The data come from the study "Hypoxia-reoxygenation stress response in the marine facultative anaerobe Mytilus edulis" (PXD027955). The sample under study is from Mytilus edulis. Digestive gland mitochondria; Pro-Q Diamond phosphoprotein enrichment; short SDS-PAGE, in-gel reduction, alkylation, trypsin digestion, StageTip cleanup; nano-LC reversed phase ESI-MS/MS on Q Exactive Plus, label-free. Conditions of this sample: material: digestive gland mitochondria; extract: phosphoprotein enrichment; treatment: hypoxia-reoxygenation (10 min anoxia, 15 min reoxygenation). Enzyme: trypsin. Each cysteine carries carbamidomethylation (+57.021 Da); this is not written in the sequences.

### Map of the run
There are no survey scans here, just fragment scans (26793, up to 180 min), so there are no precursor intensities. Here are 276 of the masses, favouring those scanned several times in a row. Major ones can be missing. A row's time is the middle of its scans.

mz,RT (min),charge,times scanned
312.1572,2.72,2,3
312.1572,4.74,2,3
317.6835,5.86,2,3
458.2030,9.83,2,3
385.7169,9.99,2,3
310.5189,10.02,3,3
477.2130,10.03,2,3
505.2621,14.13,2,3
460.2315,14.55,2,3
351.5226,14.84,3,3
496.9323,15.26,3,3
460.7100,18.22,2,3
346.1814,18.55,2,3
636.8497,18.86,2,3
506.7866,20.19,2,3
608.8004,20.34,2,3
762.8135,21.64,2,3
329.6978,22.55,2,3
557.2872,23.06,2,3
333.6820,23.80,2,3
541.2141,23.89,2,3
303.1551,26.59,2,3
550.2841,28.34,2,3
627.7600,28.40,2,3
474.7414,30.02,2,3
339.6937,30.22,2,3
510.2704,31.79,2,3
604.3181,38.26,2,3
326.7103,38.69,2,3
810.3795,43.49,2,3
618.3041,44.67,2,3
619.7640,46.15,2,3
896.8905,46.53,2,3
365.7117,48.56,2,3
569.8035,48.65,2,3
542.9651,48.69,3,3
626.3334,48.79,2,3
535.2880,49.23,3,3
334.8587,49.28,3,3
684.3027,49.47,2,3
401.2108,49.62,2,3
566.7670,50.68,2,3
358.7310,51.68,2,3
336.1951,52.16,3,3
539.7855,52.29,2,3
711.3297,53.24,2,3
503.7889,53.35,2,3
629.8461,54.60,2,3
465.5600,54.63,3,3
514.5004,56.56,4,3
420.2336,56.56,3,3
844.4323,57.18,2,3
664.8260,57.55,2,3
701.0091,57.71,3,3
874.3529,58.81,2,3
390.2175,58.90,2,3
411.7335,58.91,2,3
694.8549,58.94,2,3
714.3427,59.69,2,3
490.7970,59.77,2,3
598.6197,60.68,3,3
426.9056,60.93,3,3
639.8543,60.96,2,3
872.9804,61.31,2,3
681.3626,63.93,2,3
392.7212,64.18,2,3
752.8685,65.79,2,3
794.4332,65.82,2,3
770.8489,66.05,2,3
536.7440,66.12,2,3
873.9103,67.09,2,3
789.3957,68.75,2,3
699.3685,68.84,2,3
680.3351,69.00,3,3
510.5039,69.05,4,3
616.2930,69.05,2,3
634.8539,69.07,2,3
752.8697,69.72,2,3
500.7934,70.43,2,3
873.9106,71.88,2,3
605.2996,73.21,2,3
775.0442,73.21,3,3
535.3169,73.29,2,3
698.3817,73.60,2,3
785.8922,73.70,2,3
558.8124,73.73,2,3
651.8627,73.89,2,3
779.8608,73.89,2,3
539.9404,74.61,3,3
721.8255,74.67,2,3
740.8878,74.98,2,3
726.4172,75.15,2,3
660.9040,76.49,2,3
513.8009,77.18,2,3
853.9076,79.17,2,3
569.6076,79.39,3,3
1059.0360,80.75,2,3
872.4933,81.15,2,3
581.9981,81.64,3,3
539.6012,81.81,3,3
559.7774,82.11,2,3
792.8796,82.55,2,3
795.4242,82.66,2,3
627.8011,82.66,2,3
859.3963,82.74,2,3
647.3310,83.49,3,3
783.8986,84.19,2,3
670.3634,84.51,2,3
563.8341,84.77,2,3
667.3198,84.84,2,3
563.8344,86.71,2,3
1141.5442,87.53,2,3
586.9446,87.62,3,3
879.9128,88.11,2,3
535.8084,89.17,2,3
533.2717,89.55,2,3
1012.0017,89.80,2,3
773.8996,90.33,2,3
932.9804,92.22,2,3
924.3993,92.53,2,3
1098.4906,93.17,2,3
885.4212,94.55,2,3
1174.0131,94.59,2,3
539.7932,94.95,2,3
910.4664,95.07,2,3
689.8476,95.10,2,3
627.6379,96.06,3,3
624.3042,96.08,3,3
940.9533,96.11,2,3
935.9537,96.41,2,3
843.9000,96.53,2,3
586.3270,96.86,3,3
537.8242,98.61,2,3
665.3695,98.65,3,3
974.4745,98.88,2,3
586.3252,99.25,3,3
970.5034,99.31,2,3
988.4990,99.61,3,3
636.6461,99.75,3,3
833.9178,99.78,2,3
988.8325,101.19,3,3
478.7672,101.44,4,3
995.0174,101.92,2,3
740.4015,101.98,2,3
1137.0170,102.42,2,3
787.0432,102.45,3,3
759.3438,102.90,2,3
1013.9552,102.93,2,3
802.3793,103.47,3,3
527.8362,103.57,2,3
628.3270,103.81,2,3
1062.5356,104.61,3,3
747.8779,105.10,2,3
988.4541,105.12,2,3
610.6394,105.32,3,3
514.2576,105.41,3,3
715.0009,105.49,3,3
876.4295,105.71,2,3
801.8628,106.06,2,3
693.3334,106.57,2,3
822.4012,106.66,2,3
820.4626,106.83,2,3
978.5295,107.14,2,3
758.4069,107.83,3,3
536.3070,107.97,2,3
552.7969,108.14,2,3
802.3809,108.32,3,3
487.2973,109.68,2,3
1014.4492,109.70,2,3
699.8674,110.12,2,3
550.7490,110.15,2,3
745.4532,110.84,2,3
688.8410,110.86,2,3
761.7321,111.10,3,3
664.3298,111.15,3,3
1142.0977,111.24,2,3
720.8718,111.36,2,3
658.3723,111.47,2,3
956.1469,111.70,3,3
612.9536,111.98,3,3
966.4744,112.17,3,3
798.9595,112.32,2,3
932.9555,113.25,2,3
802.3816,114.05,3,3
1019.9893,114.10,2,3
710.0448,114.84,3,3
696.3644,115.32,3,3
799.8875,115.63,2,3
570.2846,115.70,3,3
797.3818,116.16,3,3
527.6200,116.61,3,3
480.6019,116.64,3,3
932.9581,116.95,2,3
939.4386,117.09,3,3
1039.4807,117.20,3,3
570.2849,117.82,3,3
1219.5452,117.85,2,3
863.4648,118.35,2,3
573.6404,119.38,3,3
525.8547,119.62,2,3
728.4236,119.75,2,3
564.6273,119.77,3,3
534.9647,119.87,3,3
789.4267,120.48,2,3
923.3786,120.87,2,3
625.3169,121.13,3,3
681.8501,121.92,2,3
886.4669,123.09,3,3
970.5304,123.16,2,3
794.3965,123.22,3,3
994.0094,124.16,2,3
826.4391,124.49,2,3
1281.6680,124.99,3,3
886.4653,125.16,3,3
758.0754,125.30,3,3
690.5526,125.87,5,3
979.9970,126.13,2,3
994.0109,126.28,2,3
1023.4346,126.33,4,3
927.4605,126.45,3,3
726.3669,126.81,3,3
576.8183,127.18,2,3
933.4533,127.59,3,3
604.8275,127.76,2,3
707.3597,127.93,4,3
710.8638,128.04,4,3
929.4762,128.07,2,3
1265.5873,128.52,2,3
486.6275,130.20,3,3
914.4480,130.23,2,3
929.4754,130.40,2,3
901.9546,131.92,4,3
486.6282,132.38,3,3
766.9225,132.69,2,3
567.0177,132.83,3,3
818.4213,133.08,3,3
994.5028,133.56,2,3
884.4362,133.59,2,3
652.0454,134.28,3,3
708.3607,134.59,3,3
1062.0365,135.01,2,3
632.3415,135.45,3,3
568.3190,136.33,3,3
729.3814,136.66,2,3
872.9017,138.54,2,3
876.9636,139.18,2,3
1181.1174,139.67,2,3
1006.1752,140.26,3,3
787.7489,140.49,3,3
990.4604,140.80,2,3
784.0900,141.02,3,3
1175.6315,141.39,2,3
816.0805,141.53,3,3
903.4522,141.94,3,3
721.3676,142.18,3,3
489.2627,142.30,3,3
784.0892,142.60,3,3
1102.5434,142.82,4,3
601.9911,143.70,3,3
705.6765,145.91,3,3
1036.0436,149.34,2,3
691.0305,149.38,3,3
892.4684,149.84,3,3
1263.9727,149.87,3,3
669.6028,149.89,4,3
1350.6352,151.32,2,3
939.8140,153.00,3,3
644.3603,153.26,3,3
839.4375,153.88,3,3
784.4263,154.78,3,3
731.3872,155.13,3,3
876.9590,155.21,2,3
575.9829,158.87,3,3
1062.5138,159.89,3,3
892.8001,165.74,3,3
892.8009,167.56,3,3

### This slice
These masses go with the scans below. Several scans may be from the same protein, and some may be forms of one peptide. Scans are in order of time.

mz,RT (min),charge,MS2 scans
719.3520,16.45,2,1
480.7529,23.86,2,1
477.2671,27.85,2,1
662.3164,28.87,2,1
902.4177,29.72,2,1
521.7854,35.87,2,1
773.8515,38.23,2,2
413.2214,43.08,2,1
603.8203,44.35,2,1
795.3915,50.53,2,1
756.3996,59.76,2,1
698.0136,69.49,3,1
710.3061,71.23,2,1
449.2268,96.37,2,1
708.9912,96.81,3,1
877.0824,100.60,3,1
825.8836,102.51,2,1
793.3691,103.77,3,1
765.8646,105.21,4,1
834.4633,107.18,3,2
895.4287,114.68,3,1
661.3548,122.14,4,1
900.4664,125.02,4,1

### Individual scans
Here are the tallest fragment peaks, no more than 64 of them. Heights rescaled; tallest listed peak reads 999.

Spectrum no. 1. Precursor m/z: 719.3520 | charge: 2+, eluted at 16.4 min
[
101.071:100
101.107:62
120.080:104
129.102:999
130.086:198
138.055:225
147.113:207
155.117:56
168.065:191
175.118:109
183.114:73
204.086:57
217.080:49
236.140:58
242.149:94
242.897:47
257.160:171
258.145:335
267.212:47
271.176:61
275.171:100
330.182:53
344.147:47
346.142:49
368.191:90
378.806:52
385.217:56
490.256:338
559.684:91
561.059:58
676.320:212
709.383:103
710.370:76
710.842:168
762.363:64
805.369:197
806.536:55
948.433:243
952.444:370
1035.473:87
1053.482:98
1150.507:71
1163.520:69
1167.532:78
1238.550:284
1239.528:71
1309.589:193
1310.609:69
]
Candidates:
* KAANTFEADSQQK | medium
Peak assignments: 101.071 = imm(Q), 101.107 = a1, 120.080 = imm(F), 129.102 = y1-H2O, 130.086 = y1-NH3, 147.113 = y1, 183.114 = b2-NH3, 257.160 = y2-H2O, 258.145 = y2-NH3, 271.176 = b3, 275.171 = y2, 368.191 = b4-NH3, 385.217 = b4, 490.256 = y4, 676.320 = y6, 710.842 = p-NH3^2+, 762.363 = b7, 805.369 = y7, 948.433 = b9, 952.444 = y8, 1035.473 = b10, 1053.482 = y9, 1150.507 = y10-NH3, 1163.520 = b11, 1167.532 = y10, 1238.550 = y11, 1309.589 = y12

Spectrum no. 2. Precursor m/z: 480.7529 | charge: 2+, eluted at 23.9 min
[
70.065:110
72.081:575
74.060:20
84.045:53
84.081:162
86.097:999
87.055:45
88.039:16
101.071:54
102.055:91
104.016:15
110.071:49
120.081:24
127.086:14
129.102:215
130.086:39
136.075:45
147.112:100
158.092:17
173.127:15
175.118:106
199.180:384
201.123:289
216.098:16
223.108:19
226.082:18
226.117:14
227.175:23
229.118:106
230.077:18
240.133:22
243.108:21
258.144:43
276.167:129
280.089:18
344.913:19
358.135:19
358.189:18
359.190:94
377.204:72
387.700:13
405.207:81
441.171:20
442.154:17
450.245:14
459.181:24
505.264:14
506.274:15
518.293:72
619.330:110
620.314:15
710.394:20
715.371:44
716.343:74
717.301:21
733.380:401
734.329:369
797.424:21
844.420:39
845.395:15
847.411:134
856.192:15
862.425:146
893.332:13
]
Candidates:
* LLDNQTEK | fairly high
Peak assignments: 74.060 = imm(T), 84.045 = imm(E-H2O), 84.081 = imm(K-NH3), 86.097 = imm(L/I), 87.055 = imm(N), 88.039 = imm(D), 101.071 = imm(Q), 102.055 = imm(E), 129.102 = y1-H2O, 130.086 = y1-NH3, 147.112 = y1, 199.180 = a2, 227.175 = b2, 258.144 = y2-H2O, 358.135 = internal DNQ, 359.190 = y3-H2O, 377.204 = y3, 459.181 = internal DNQT, 505.264 = y4, 717.301 = y6-NH3, 734.329 = y6, 847.411 = y7

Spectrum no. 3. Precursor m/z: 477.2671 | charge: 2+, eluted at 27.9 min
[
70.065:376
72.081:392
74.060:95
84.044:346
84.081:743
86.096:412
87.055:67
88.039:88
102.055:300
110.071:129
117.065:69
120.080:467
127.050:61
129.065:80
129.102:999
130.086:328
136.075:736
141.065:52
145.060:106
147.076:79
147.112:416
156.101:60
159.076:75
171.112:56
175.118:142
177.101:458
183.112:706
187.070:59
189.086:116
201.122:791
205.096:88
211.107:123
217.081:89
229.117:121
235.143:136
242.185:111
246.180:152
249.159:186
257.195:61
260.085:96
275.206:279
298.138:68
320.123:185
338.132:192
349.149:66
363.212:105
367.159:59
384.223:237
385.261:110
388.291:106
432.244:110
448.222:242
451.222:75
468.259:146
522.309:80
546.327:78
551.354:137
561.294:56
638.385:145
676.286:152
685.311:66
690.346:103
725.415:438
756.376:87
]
Candidates:
* EVSSYLKK | high
Peak assignments: 72.081 = imm(V), 84.044 = imm(E-H2O), 84.081 = imm(K-NH3), 86.096 = imm(L/I), 102.055 = a1, 129.102 = y1-H2O, 130.086 = y1-NH3, 136.075 = imm(Y), 147.112 = y1, 201.122 = a2, 211.107 = b2-H2O, 229.117 = b2, 257.195 = y2-H2O, 275.206 = y2, 298.138 = b3-H2O, 320.123 = internal SSY-H2O, 338.132 = internal SSY, 363.212 = y6^2+, 388.291 = y3, 468.259 = p-H2O^2+, 551.354 = y4, 638.385 = y5, 725.415 = y6

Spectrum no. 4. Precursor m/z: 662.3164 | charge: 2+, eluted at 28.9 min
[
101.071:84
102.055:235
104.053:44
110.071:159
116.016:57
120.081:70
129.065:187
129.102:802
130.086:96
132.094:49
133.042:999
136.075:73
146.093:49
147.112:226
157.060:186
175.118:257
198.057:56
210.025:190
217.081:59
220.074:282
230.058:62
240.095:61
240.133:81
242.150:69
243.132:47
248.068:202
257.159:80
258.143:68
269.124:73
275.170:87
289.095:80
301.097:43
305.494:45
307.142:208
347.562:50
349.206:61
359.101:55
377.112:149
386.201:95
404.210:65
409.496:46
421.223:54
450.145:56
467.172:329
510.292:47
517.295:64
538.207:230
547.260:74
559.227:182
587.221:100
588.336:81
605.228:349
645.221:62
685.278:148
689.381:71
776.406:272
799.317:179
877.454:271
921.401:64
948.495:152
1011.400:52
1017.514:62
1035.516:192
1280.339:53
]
Candidates:
* GACSATSTALEQK | high
Peak assignments: 101.071 = a2, 102.055 = imm(E), 129.065 = b2, 129.102 = y1-H2O, 130.086 = y1-NH3, 133.042 = imm(C(cam)), 147.112 = y1, 257.159 = y2-H2O, 258.143 = y2-NH3, 275.170 = y2, 289.095 = b3, 386.201 = y3-H2O, 404.210 = y3, 517.295 = y4, 588.336 = y5, 689.381 = y6, 776.406 = y7, 877.454 = y8, 948.495 = y9, 1017.514 = y10-H2O, 1035.516 = y10

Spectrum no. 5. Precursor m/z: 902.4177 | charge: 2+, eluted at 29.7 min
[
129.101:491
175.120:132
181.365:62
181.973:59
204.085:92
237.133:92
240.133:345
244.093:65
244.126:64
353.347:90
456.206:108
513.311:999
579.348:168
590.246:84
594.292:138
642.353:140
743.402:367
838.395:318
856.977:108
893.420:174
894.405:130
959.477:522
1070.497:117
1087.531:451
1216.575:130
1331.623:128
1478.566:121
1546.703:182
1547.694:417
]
Candidates:
* EKSENEQTDTEPQLR | high
Peak assignments: 175.120 = y1, 240.133 = b2-H2O, 244.093 = internal EN, 456.206 = b4-H2O, 513.311 = y4, 642.353 = y5, 743.402 = y6, 893.420 = p-H2O^2+, 959.477 = y8, 1070.497 = y9-NH3, 1087.531 = y9, 1216.575 = y10, 1546.703 = y13

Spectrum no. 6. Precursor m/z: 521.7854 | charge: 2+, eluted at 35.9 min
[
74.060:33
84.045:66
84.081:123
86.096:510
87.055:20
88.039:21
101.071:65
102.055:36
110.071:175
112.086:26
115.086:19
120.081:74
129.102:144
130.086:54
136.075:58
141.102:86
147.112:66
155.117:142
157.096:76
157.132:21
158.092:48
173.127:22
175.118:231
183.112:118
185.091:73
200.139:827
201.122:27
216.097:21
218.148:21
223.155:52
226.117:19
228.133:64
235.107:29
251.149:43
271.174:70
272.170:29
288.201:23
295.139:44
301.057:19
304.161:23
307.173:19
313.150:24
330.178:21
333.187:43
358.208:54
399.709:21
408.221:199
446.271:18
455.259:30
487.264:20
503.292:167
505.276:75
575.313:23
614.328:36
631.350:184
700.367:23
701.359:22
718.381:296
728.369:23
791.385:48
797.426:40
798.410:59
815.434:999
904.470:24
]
Candidates:
* NIPSQGLASR | high
Peak assignments: 84.045 = imm(Q-NH3), 86.096 = imm(L/I), 87.055 = a1, 101.071 = imm(Q), 112.086 = imm(R-NH3), 157.096 = internal PS-CO, 158.092 = y1-NH3, 175.118 = y1, 185.091 = internal PS, 200.139 = a2, 216.097 = internal SQ, 228.133 = b2, 295.139 = internal PSQ-H2O, 307.173 = b3-H2O, 313.150 = internal PSQ, 333.187 = y3, 399.709 = y8-NH3^2+, 408.221 = y8^2+, 446.271 = y4, 503.292 = y5, 614.328 = y6-NH3, 631.350 = y6, 700.367 = y7-H2O, 701.359 = y7-NH3, 718.381 = y7, 797.426 = y8-H2O, 798.410 = y8-NH3, 815.434 = y8

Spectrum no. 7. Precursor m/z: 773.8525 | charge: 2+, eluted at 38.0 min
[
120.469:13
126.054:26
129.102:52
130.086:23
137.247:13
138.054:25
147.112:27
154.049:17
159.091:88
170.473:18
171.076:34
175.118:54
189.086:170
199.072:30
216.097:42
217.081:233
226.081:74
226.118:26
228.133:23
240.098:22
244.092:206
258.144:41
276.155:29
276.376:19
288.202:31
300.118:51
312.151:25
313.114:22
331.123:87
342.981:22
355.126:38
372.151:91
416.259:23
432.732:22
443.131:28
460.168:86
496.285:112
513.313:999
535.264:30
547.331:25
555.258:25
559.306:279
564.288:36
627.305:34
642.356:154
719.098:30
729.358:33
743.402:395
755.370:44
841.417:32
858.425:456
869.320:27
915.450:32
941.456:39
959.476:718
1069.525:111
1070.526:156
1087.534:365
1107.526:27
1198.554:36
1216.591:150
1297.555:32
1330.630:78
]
Compared with scan 5, this peptide measures about 257.13 Da lighter. Shared peaks include scan 5's y1, y4, y5, y6, y8, y9 and y10.
Candidates:
* SENEQTDTEPQLR | high
Peak assignments: 175.118 = y1, 189.086 = a2, 199.072 = b2-H2O, 216.097 = internal EN-CO, 217.081 = b2, 226.081 = internal EN-H2O, 226.118 = internal PQ, 244.092 = internal EN, 288.202 = y2, 313.114 = b3-H2O, 331.123 = b3, 372.151 = internal NEQ, 416.259 = y3, 460.168 = b4, 496.285 = y4-NH3, 513.313 = y4, 535.264 = y9-H2O^2+, 642.356 = y5, 743.402 = y6, 858.425 = y7, 941.456 = y8-H2O, 959.476 = y8, 1069.525 = y9-H2O, 1087.534 = y9, 1198.554 = y10-H2O, 1216.591 = y10, 1330.630 = y11

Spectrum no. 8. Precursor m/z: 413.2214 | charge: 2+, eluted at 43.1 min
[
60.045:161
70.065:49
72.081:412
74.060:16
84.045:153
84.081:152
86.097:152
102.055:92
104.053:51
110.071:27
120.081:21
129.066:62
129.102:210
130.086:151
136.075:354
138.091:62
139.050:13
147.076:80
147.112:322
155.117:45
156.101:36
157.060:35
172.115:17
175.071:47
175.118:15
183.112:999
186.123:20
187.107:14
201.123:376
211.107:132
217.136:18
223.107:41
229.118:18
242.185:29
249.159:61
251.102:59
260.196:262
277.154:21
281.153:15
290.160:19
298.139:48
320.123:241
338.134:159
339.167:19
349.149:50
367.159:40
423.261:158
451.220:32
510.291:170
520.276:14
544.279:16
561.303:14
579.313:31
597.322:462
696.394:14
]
Relative to scan 3, the neutral mass is about 128.09 Da lighter. Recurring here: scan 3's b2 and y1. Moved by the same mass: scan 3's y3 to 260.196 (y2 here), y4 to 423.261 (y3 here), y5 to 510.291 (y4 here), y6 to 597.322 (y5 here).
Candidates:
* EVSSYLK | fairly high
Peak assignments: 60.045 = imm(S), 72.081 = imm(V), 84.045 = imm(E-H2O), 84.081 = imm(K-NH3), 86.097 = imm(L/I), 102.055 = a1, 129.102 = y1-H2O, 130.086 = y1-NH3, 136.075 = imm(Y), 147.076 = internal SS-CO, 147.112 = y1, 157.060 = internal SS-H2O, 175.071 = internal SS, 187.107 = internal VS, 201.123 = a2, 211.107 = b2-H2O, 223.107 = internal SY-CO, 229.118 = b2, 242.185 = y2-H2O, 249.159 = internal YL-CO, 251.102 = internal SY, 260.196 = y2, 277.154 = internal YL, 290.160 = y5-H2O^2+, 298.139 = b3-H2O, 320.123 = internal SSY-H2O, 338.134 = internal SSY, 423.261 = y3, 451.220 = internal SSYL, 510.291 = y4, 579.313 = y5-H2O, 597.322 = y5, 696.394 = y6

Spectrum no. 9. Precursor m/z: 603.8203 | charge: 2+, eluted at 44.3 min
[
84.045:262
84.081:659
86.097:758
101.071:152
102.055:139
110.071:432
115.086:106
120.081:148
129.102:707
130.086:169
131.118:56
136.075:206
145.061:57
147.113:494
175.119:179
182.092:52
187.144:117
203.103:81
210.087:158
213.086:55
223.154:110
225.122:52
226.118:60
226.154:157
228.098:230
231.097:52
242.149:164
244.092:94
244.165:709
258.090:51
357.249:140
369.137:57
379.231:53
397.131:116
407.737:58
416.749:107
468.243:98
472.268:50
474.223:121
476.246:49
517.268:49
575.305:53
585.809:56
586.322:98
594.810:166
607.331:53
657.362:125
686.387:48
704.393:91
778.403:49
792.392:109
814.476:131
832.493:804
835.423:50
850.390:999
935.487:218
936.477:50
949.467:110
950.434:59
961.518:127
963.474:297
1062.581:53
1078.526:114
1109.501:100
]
Candidates: no confident match

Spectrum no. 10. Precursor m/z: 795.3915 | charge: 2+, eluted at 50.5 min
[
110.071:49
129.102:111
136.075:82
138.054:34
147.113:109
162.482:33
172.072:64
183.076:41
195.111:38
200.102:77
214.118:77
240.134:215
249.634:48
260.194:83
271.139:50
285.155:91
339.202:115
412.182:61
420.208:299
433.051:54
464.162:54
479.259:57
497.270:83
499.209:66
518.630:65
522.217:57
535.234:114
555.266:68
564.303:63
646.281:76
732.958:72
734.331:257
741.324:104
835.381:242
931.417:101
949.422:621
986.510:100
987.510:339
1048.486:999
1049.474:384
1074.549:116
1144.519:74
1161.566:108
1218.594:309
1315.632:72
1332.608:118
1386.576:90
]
Candidates: not identified

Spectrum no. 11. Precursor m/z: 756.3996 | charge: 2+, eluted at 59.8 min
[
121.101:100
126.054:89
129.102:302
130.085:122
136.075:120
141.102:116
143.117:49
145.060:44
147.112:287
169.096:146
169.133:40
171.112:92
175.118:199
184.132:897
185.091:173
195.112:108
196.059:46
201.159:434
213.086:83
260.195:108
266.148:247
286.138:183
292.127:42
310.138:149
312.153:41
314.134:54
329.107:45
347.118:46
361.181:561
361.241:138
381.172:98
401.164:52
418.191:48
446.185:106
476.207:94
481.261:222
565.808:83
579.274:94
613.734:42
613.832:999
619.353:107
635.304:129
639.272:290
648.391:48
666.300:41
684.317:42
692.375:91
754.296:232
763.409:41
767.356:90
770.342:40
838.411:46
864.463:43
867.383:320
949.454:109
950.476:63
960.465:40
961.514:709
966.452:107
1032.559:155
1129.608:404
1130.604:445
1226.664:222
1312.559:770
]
Candidates:
* VADPPAPTDSTVTLK | high
Peak assignments: 129.102 = y1-H2O, 130.085 = y1-NH3, 143.117 = a2, 147.112 = y1, 171.112 = b2, 260.195 = y2, 266.148 = internal PPA, 286.138 = b3, 310.138 = internal DPP, 314.134 = internal PTD, 361.241 = y3, 381.172 = internal ADPP, 401.164 = internal PTDS, 481.261 = y9^2+, 579.274 = internal PPAPTD, 613.832 = y12^2+, 648.391 = y6, 763.409 = y7, 864.463 = y8, 961.514 = y9, 1032.559 = y10, 1129.608 = y11, 1130.604 = y11 M+1, 1226.664 = y12

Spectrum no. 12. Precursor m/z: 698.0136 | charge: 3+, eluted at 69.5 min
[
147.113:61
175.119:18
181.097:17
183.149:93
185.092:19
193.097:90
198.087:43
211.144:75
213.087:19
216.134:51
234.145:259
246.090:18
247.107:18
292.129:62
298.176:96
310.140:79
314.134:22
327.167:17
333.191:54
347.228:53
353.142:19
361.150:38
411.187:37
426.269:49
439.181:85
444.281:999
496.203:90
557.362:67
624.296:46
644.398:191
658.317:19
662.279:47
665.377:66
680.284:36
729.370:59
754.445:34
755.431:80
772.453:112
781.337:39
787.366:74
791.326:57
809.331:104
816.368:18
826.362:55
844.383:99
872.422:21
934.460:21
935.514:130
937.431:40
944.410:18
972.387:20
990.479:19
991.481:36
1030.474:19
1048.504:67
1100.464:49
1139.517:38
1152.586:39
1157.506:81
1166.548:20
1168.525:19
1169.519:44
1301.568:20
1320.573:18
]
Candidates:
* GYKPPDEGPSEYQSIPLSK | high
Peak assignments: 147.113 = y1, 183.149 = internal IP-CO, 185.092 = internal PS, 193.097 = a2, 211.144 = internal IP, 213.087 = internal PD, 216.134 = y2-H2O, 234.145 = y2, 292.129 = internal YQ, 298.176 = internal SIP, 310.140 = internal PPD, 314.134 = internal PSE, 347.228 = y3, 426.269 = y4-H2O, 439.181 = internal PPDE, 444.281 = y4, 496.203 = internal PPDEG, 557.362 = y5, 644.398 = y6, 658.317 = b6, 754.445 = y7-H2O, 755.431 = y7-NH3, 772.453 = y7, 787.366 = b7, 816.368 = b15-NH3^2+, 844.383 = b8, 872.422 = y16^2+, 935.514 = y8, 1157.506 = b11, 1320.573 = b12

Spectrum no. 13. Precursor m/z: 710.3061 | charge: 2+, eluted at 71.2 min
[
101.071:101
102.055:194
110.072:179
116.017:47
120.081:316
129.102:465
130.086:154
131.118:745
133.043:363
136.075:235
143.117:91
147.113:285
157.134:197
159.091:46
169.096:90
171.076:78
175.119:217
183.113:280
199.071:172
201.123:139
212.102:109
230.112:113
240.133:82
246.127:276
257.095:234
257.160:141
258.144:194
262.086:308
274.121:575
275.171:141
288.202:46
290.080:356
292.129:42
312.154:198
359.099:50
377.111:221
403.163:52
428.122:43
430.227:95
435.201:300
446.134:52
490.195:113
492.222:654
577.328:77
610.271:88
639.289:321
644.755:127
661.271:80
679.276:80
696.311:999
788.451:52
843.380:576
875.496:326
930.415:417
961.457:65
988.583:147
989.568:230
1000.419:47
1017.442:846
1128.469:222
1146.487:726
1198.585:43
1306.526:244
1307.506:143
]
Candidates:
* ICESSFGFGCQK | high
Peak assignments: 101.071 = imm(Q), 102.055 = imm(E), 120.081 = imm(F), 129.102 = y1-H2O, 130.086 = y1-NH3, 133.043 = imm(C(cam)), 147.113 = y1, 246.127 = a2, 257.160 = y2-H2O, 258.144 = y2-NH3, 262.086 = internal CE-CO, 274.121 = b2, 275.171 = y2, 290.080 = internal CE, 292.129 = internal SFG, 359.099 = internal CES-H2O, 377.111 = internal CES, 403.163 = b3, 435.201 = y3, 490.195 = b4, 492.222 = y4, 639.289 = y5, 644.755 = y11-H2O^2+, 696.311 = y6, 843.380 = y7, 930.415 = y8, 1000.419 = y9-NH3, 1017.442 = y9, 1128.469 = y10-H2O, 1146.487 = y10, 1306.526 = y11

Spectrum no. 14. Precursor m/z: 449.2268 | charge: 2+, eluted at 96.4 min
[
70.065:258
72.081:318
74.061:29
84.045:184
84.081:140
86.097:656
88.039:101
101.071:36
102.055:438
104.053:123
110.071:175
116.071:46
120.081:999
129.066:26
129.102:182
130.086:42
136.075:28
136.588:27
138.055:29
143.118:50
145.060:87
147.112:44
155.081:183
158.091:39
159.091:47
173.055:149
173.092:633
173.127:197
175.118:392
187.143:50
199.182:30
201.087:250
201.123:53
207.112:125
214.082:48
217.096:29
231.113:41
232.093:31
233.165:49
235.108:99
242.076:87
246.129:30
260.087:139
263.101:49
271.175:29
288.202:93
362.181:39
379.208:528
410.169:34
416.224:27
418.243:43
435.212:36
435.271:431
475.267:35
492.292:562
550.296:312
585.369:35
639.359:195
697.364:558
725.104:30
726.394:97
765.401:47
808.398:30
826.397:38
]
Candidates:
* AEFDFLR | high
Peak assignments: 84.045 = imm(E-H2O), 86.097 = imm(L/I), 88.039 = imm(D), 102.055 = imm(E), 120.081 = imm(F), 158.091 = y1-NH3, 173.092 = a2, 175.118 = y1, 201.087 = b2, 235.108 = internal FD-CO, 263.101 = internal FD, 271.175 = y2-NH3, 288.202 = y2, 410.169 = internal FDF, 418.243 = y3-NH3, 435.271 = y3, 550.296 = y4, 697.364 = y5, 808.398 = y6-H2O

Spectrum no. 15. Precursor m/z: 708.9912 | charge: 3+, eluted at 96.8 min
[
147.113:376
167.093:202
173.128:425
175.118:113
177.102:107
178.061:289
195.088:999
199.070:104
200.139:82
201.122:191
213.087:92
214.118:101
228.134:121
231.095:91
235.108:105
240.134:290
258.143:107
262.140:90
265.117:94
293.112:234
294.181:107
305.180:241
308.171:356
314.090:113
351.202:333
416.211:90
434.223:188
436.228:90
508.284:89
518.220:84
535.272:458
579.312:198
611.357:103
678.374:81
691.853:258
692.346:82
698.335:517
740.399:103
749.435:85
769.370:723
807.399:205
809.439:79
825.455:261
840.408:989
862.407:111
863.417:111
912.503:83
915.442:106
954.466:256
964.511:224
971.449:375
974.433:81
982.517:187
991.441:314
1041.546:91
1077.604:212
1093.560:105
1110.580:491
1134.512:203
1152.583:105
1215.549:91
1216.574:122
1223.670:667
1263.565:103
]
Candidates:
* VNAQSQAYEYMAAYTESAK | high
Peak assignments: 147.113 = y1, 200.139 = y2-H2O, 201.122 = y2-NH3, 214.118 = b2, 305.180 = y3, 416.211 = y4-H2O, 434.223 = y4, 535.272 = y5, 698.335 = y6, 769.370 = y7, 840.408 = y8, 862.407 = b8, 863.417 = b8 M+1, 971.449 = y9, 991.441 = b9, 1134.512 = y10, 1263.565 = y11
Apparently also in the isolation window: GHLQELEFIGFK (2+, m/z 709.38): 195.088 = b2, 294.181 = y2, 308.171 = b3, 351.202 = y3, 436.228 = b4, 611.357 = y5, 740.399 = y6, 807.399 = b7, 954.466 = b8, 982.517 = y8, 1110.580 = y9, 1223.670 = y10

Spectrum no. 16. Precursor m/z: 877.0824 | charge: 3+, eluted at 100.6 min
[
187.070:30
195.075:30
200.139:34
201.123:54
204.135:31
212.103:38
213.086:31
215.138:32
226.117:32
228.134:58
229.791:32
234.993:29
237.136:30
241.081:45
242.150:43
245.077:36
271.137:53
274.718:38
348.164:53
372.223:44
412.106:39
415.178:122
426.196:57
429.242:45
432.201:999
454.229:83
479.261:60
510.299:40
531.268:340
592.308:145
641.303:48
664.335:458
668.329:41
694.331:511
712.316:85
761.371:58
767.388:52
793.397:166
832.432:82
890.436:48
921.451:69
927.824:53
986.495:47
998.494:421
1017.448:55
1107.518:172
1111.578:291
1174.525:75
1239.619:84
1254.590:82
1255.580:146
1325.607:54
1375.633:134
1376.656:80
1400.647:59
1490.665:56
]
Candidates:
* HVEIGQPAGLDEEFGEQVYVPCR | high
Peak assignments: 187.070 = internal GE, 200.139 = internal QV-CO, 226.117 = internal QP, 228.134 = internal QV, 237.136 = b2, 242.150 = internal AGL, 245.077 = internal DE, 348.164 = b3-H2O, 415.178 = y3-NH3, 432.201 = y3, 454.229 = internal PAGLD, 479.261 = b4, 531.268 = y4, 664.335 = b6, 694.331 = y5, 793.397 = y6, 832.432 = b8, 921.451 = y7, 1107.518 = y9, 1254.590 = y10, 1375.633 = b13

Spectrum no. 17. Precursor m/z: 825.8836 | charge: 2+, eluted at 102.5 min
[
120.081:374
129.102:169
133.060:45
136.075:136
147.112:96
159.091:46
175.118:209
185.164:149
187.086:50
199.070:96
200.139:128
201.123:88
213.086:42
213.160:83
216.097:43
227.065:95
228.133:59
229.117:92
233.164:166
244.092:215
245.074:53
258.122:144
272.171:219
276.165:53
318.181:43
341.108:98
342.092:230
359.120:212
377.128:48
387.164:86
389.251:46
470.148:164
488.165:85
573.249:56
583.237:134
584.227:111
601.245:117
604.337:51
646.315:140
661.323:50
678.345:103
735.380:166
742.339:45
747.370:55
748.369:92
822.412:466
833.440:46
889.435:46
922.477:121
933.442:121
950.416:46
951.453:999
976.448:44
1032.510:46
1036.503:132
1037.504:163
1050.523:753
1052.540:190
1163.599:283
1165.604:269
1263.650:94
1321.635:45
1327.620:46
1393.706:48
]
Candidates:
* EDDQLVESMNTLTR | high
Peak assignments: 175.118 = y1, 185.164 = internal LV-CO, 201.123 = internal VE-CO, 213.160 = internal LV, 216.097 = internal NT, 227.065 = b2-H2O, 229.117 = internal VE, 244.092 = internal DQ, 245.074 = b2, 276.165 = y2, 342.092 = b3-H2O, 359.120 = internal DDQ, 389.251 = y3, 470.148 = b4-H2O, 488.165 = b4, 573.249 = a5, 583.237 = b5-H2O, 584.227 = b5-NH3, 601.245 = b5, 604.337 = y5, 735.380 = y6, 822.412 = y7, 933.442 = y8-H2O, 951.453 = y8, 1032.510 = y9-H2O, 1050.523 = y9, 1163.599 = y10

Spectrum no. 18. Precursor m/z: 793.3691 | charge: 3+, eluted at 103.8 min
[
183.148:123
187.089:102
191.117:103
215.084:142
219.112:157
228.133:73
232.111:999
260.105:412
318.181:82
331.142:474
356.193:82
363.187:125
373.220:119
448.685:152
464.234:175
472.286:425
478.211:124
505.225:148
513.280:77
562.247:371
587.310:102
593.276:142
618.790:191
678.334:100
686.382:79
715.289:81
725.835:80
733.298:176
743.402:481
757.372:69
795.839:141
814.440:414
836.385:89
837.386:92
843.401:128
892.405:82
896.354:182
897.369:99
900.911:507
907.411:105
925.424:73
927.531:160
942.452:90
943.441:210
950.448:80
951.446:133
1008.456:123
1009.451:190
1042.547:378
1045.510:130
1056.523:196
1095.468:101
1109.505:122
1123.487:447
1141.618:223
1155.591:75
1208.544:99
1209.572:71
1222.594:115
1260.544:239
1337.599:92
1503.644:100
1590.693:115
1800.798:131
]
Candidates:
* CVAFVPISGWHGDNMIETSEK selected as M+1 | high
Peak assignments: 191.117 = internal AF-CO, 219.112 = internal AF, 232.111 = a2, 260.105 = b2, 318.181 = internal VAF, 331.142 = b3, 363.187 = y3, 464.234 = y4, 478.211 = b4, 562.247 = y10^2+, 593.276 = y5, 678.334 = internal PISGWH, 795.839 = y14^2+, 836.385 = b15^2+, 837.386 = y7, 892.405 = y16-NH3^2+, 900.911 = y16^2+, 950.448 = y17^2+, 951.446 = y8, 1123.487 = y10, 1260.544 = y11, 1503.644 = y13, 1590.693 = y14, 1800.798 = y16

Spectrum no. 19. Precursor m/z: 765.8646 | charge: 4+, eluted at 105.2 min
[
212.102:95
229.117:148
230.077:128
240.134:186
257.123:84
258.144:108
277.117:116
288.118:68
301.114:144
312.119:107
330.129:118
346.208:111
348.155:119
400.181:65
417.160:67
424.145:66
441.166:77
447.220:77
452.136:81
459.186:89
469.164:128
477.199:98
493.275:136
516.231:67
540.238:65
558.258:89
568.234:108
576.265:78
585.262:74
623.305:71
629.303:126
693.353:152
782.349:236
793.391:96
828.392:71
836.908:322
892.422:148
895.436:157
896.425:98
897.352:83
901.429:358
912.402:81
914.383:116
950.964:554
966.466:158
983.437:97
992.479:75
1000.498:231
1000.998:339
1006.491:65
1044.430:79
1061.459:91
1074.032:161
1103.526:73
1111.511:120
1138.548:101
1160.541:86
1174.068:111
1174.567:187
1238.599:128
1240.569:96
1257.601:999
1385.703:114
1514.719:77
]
Candidates: no reliable match

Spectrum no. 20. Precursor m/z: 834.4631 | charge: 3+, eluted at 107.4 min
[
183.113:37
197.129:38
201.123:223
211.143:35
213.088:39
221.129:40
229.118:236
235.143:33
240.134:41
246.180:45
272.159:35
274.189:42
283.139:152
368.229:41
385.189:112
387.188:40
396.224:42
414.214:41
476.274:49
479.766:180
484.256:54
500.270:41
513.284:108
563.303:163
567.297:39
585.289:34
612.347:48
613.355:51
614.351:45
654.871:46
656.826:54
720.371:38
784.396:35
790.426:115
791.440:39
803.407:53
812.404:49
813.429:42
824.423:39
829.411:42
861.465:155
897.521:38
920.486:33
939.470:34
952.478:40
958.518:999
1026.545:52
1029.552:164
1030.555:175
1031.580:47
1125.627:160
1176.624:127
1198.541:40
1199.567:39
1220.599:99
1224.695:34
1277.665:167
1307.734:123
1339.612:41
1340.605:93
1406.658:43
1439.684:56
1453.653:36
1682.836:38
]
Candidates:
* VETGIIKPGMVVTFAPANISTEVK | high
Peak assignments: 201.123 = a2, 229.118 = b2, 240.134 = internal APA, 246.180 = y2, 272.159 = internal TGI, 283.139 = internal PAN, 385.189 = internal PGMV, 387.188 = b4, 396.224 = internal PANI, 414.214 = internal KPGM, 476.274 = y4, 479.766 = y9^2+, 484.256 = internal PGMVV, 500.270 = b5, 563.303 = y5, 613.355 = b6, 654.871 = b13-NH3^2+, 790.426 = y7, 861.465 = y8, 958.518 = y9, 1029.552 = y10, 1030.555 = y10 M+1, 1125.627 = b11, 1176.624 = y11, 1224.695 = b12, 1277.665 = y12, 1307.734 = b13-H2O

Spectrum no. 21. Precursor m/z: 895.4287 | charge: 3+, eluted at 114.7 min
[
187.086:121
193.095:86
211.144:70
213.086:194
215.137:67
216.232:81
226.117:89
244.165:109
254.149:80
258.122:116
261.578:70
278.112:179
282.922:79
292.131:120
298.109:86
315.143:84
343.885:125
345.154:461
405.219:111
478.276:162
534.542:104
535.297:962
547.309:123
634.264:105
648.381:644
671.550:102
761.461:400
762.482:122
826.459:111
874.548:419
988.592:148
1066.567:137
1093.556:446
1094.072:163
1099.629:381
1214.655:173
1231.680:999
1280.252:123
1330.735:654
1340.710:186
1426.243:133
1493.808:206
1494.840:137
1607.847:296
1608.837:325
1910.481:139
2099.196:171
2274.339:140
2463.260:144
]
Candidates:
* SAWAGYYDYNYVDQNLIIGPHPK | high
Peak assignments: 244.165 = y2, 258.122 = internal AW, 278.112 = internal YN, 315.143 = internal WAG, 345.154 = b3, 478.276 = y4, 535.297 = y5, 648.381 = y6, 761.461 = y7, 874.548 = y8, 988.592 = y9, 1099.629 = y10-NH3, 1214.655 = y11-NH3, 1231.680 = y11, 1330.735 = y12, 1493.808 = y13, 1607.847 = y14

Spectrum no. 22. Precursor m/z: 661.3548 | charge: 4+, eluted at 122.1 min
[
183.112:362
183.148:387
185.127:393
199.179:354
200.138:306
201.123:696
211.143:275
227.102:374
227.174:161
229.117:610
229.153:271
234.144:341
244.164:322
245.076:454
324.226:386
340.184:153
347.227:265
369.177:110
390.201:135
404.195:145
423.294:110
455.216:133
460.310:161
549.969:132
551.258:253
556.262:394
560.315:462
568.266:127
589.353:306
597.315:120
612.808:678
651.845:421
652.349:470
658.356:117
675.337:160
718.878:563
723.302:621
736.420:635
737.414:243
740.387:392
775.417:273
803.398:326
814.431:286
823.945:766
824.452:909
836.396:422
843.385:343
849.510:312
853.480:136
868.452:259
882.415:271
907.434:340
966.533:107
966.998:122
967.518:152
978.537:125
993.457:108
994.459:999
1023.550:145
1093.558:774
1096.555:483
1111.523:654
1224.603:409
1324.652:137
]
Candidates:
* ALADPELDGLPLLVLGNHQDKEGAR selected as M+1 | fairly high
Peak assignments: 185.127 = b2, 324.226 = internal LPL, 340.184 = internal PEL, 423.294 = internal PLLV, 556.262 = y10^2+, 560.315 = y5, 597.315 = y22^4+, 612.808 = y11^2+, 675.337 = y6, 718.878 = y13^2+, 775.417 = y14^2+, 803.398 = y7, 823.945 = y15^2+, 824.452 = y15^2+ M+1, 882.415 = b9, 1111.523 = y10, 1224.603 = y11
Apparently also in the isolation window: DLVSAIGDFCPK (2+, m/z 661.33): 229.117 = b2, 244.164 = y2, 404.195 = y3, 551.258 = y4, 836.396 = y7, 907.434 = y8, 994.459 = y9

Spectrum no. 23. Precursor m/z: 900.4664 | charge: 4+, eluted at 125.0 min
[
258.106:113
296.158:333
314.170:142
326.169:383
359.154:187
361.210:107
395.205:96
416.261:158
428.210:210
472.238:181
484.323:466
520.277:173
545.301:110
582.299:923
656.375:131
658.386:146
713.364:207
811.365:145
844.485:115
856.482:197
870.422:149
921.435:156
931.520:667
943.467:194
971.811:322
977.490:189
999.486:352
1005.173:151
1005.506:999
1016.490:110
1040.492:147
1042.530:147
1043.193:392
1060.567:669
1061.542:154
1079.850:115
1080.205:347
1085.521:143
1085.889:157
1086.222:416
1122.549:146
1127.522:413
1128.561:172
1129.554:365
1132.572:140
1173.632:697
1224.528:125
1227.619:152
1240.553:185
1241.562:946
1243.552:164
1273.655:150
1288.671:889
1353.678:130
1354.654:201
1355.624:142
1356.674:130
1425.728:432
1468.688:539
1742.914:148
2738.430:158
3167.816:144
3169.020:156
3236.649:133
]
Candidates:
* LTEQITSLTEDRENLLTSQHDLESSVLELQR selected as M+1 | fairly high
Peak assignments: 326.169 = b3-H2O, 359.154 = internal TEQ, 416.261 = y3, 472.238 = b4, 545.301 = y4, 658.386 = y5, 713.364 = y12^2+, 844.485 = y7, 931.520 = y8, 1005.173 = y26^3+, 1005.506 = y26^3+ M+1, 1060.567 = y9, 1128.561 = y29^3+, 1173.632 = y10, 1288.671 = y11, 1356.674 = y23^2+, 1425.728 = y12, 3236.649 = y28-H2O

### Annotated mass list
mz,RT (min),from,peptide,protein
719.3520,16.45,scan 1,KAANTFEADSQQK (uncertain),-
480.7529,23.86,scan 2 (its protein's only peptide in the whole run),LLDNQTEK,DUF7802 domain-containing protein (A0A8S3U8Y9) (rests on one peptide)
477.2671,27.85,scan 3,EVSSYLKK,Elongation factor 1-alpha (A0A8S3UWW0)
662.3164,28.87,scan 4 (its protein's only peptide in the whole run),GACSATSTALEQK,Uncharacterized protein (A0A8S3RID0) (rests on one peptide)
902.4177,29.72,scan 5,EKSENEQTDTEPQLR,Uncharacterized protein (A0A8S3QHA3)
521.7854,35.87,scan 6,NIPSQGLASR,Uncharacterized protein (A0A8S3QHA3)
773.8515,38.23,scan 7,SENEQTDTEPQLR,Uncharacterized protein (A0A8S3QHA3)
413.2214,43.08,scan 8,EVSSYLK,Elongation factor 1-alpha (A0A8S3UWW0)
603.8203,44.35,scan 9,not assigned,-
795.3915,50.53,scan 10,not assigned,-
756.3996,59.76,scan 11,VADPPAPTDSTVTLK,Heme-binding protein 2 (A0A8S3QLT2)
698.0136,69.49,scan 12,GYKPPDEGPSEYQSIPLSK,COP9 signalosome complex subunit 5 (A0A8S3V759)
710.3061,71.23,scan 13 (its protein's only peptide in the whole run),ICESSFGFGCQK,inx (rests on one peptide)
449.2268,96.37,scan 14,AEFDFLR,Uncharacterized protein (A0A8S3Q6Q1)
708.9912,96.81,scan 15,VNAQSQAYEYMAAYTESAK,COP9 signalosome complex subunit 5 (A0A8S3V759)
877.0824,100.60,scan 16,HVEIGQPAGLDEEFGEQVYVPCR,Uncharacterized protein (A0A8S3Q6Q1)
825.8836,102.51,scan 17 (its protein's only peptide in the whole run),EDDQLVESMNTLTR,CASP2 (A0A8S3R4B8) (rests on one peptide)
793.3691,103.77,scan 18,CVAFVPISGWHGDNMIETSEK selected as M+1,Elongation factor 1-alpha (A0A8S3UWW0)
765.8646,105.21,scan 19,not assigned,-
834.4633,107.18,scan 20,VETGIIKPGMVVTFAPANISTEVK,Elongation factor 1-alpha (A0A8S3UWW0)
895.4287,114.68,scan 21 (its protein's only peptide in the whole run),SAWAGYYDYNYVDQNLIIGPHPK,FAD-dependent oxidoreductase domain-containing protein 1 (A0A8S3VHI8) (rests on one peptide)
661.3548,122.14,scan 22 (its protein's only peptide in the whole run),ALADPELDGLPLLVLGNHQDKEGAR selected as M+1,ADP-ribosylation factor-like protein 15 (A0A8S3SQF6) (rests on one peptide)
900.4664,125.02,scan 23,LTEQITSLTEDRENLLTSQHDLESSVLELQR selected as M+1,GOLGA2 (A0A8S3RVI3)

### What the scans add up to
- Scans 3, 8, 18 and 20: 4 peptides of Elongation factor 1-alpha (MEDL_59082, A0A8S3UWW0). These scans cover residues 173-180, 187-207 and 267-290 of its 462 residues.
- Scans 5, 6 and 7: 3 peptides of Uncharacterized protein (MEDL_8996, A0A8S3QHA3). These scans cover residues 143-152 and 270-284 of its 350 residues.
- Scans 12 and 15: 2 peptides of COP9 signalosome complex subunit 5 (MEDL_62249, A0A8S3V759). These scans cover residues 104-122 and 189-207 of its 332 residues.
- Scans 14 and 16: 2 peptides of Uncharacterized protein (MEDL_5652, A0A8S3Q6Q1). These scans cover residues 537-559 and 632-638 of its 638 residues.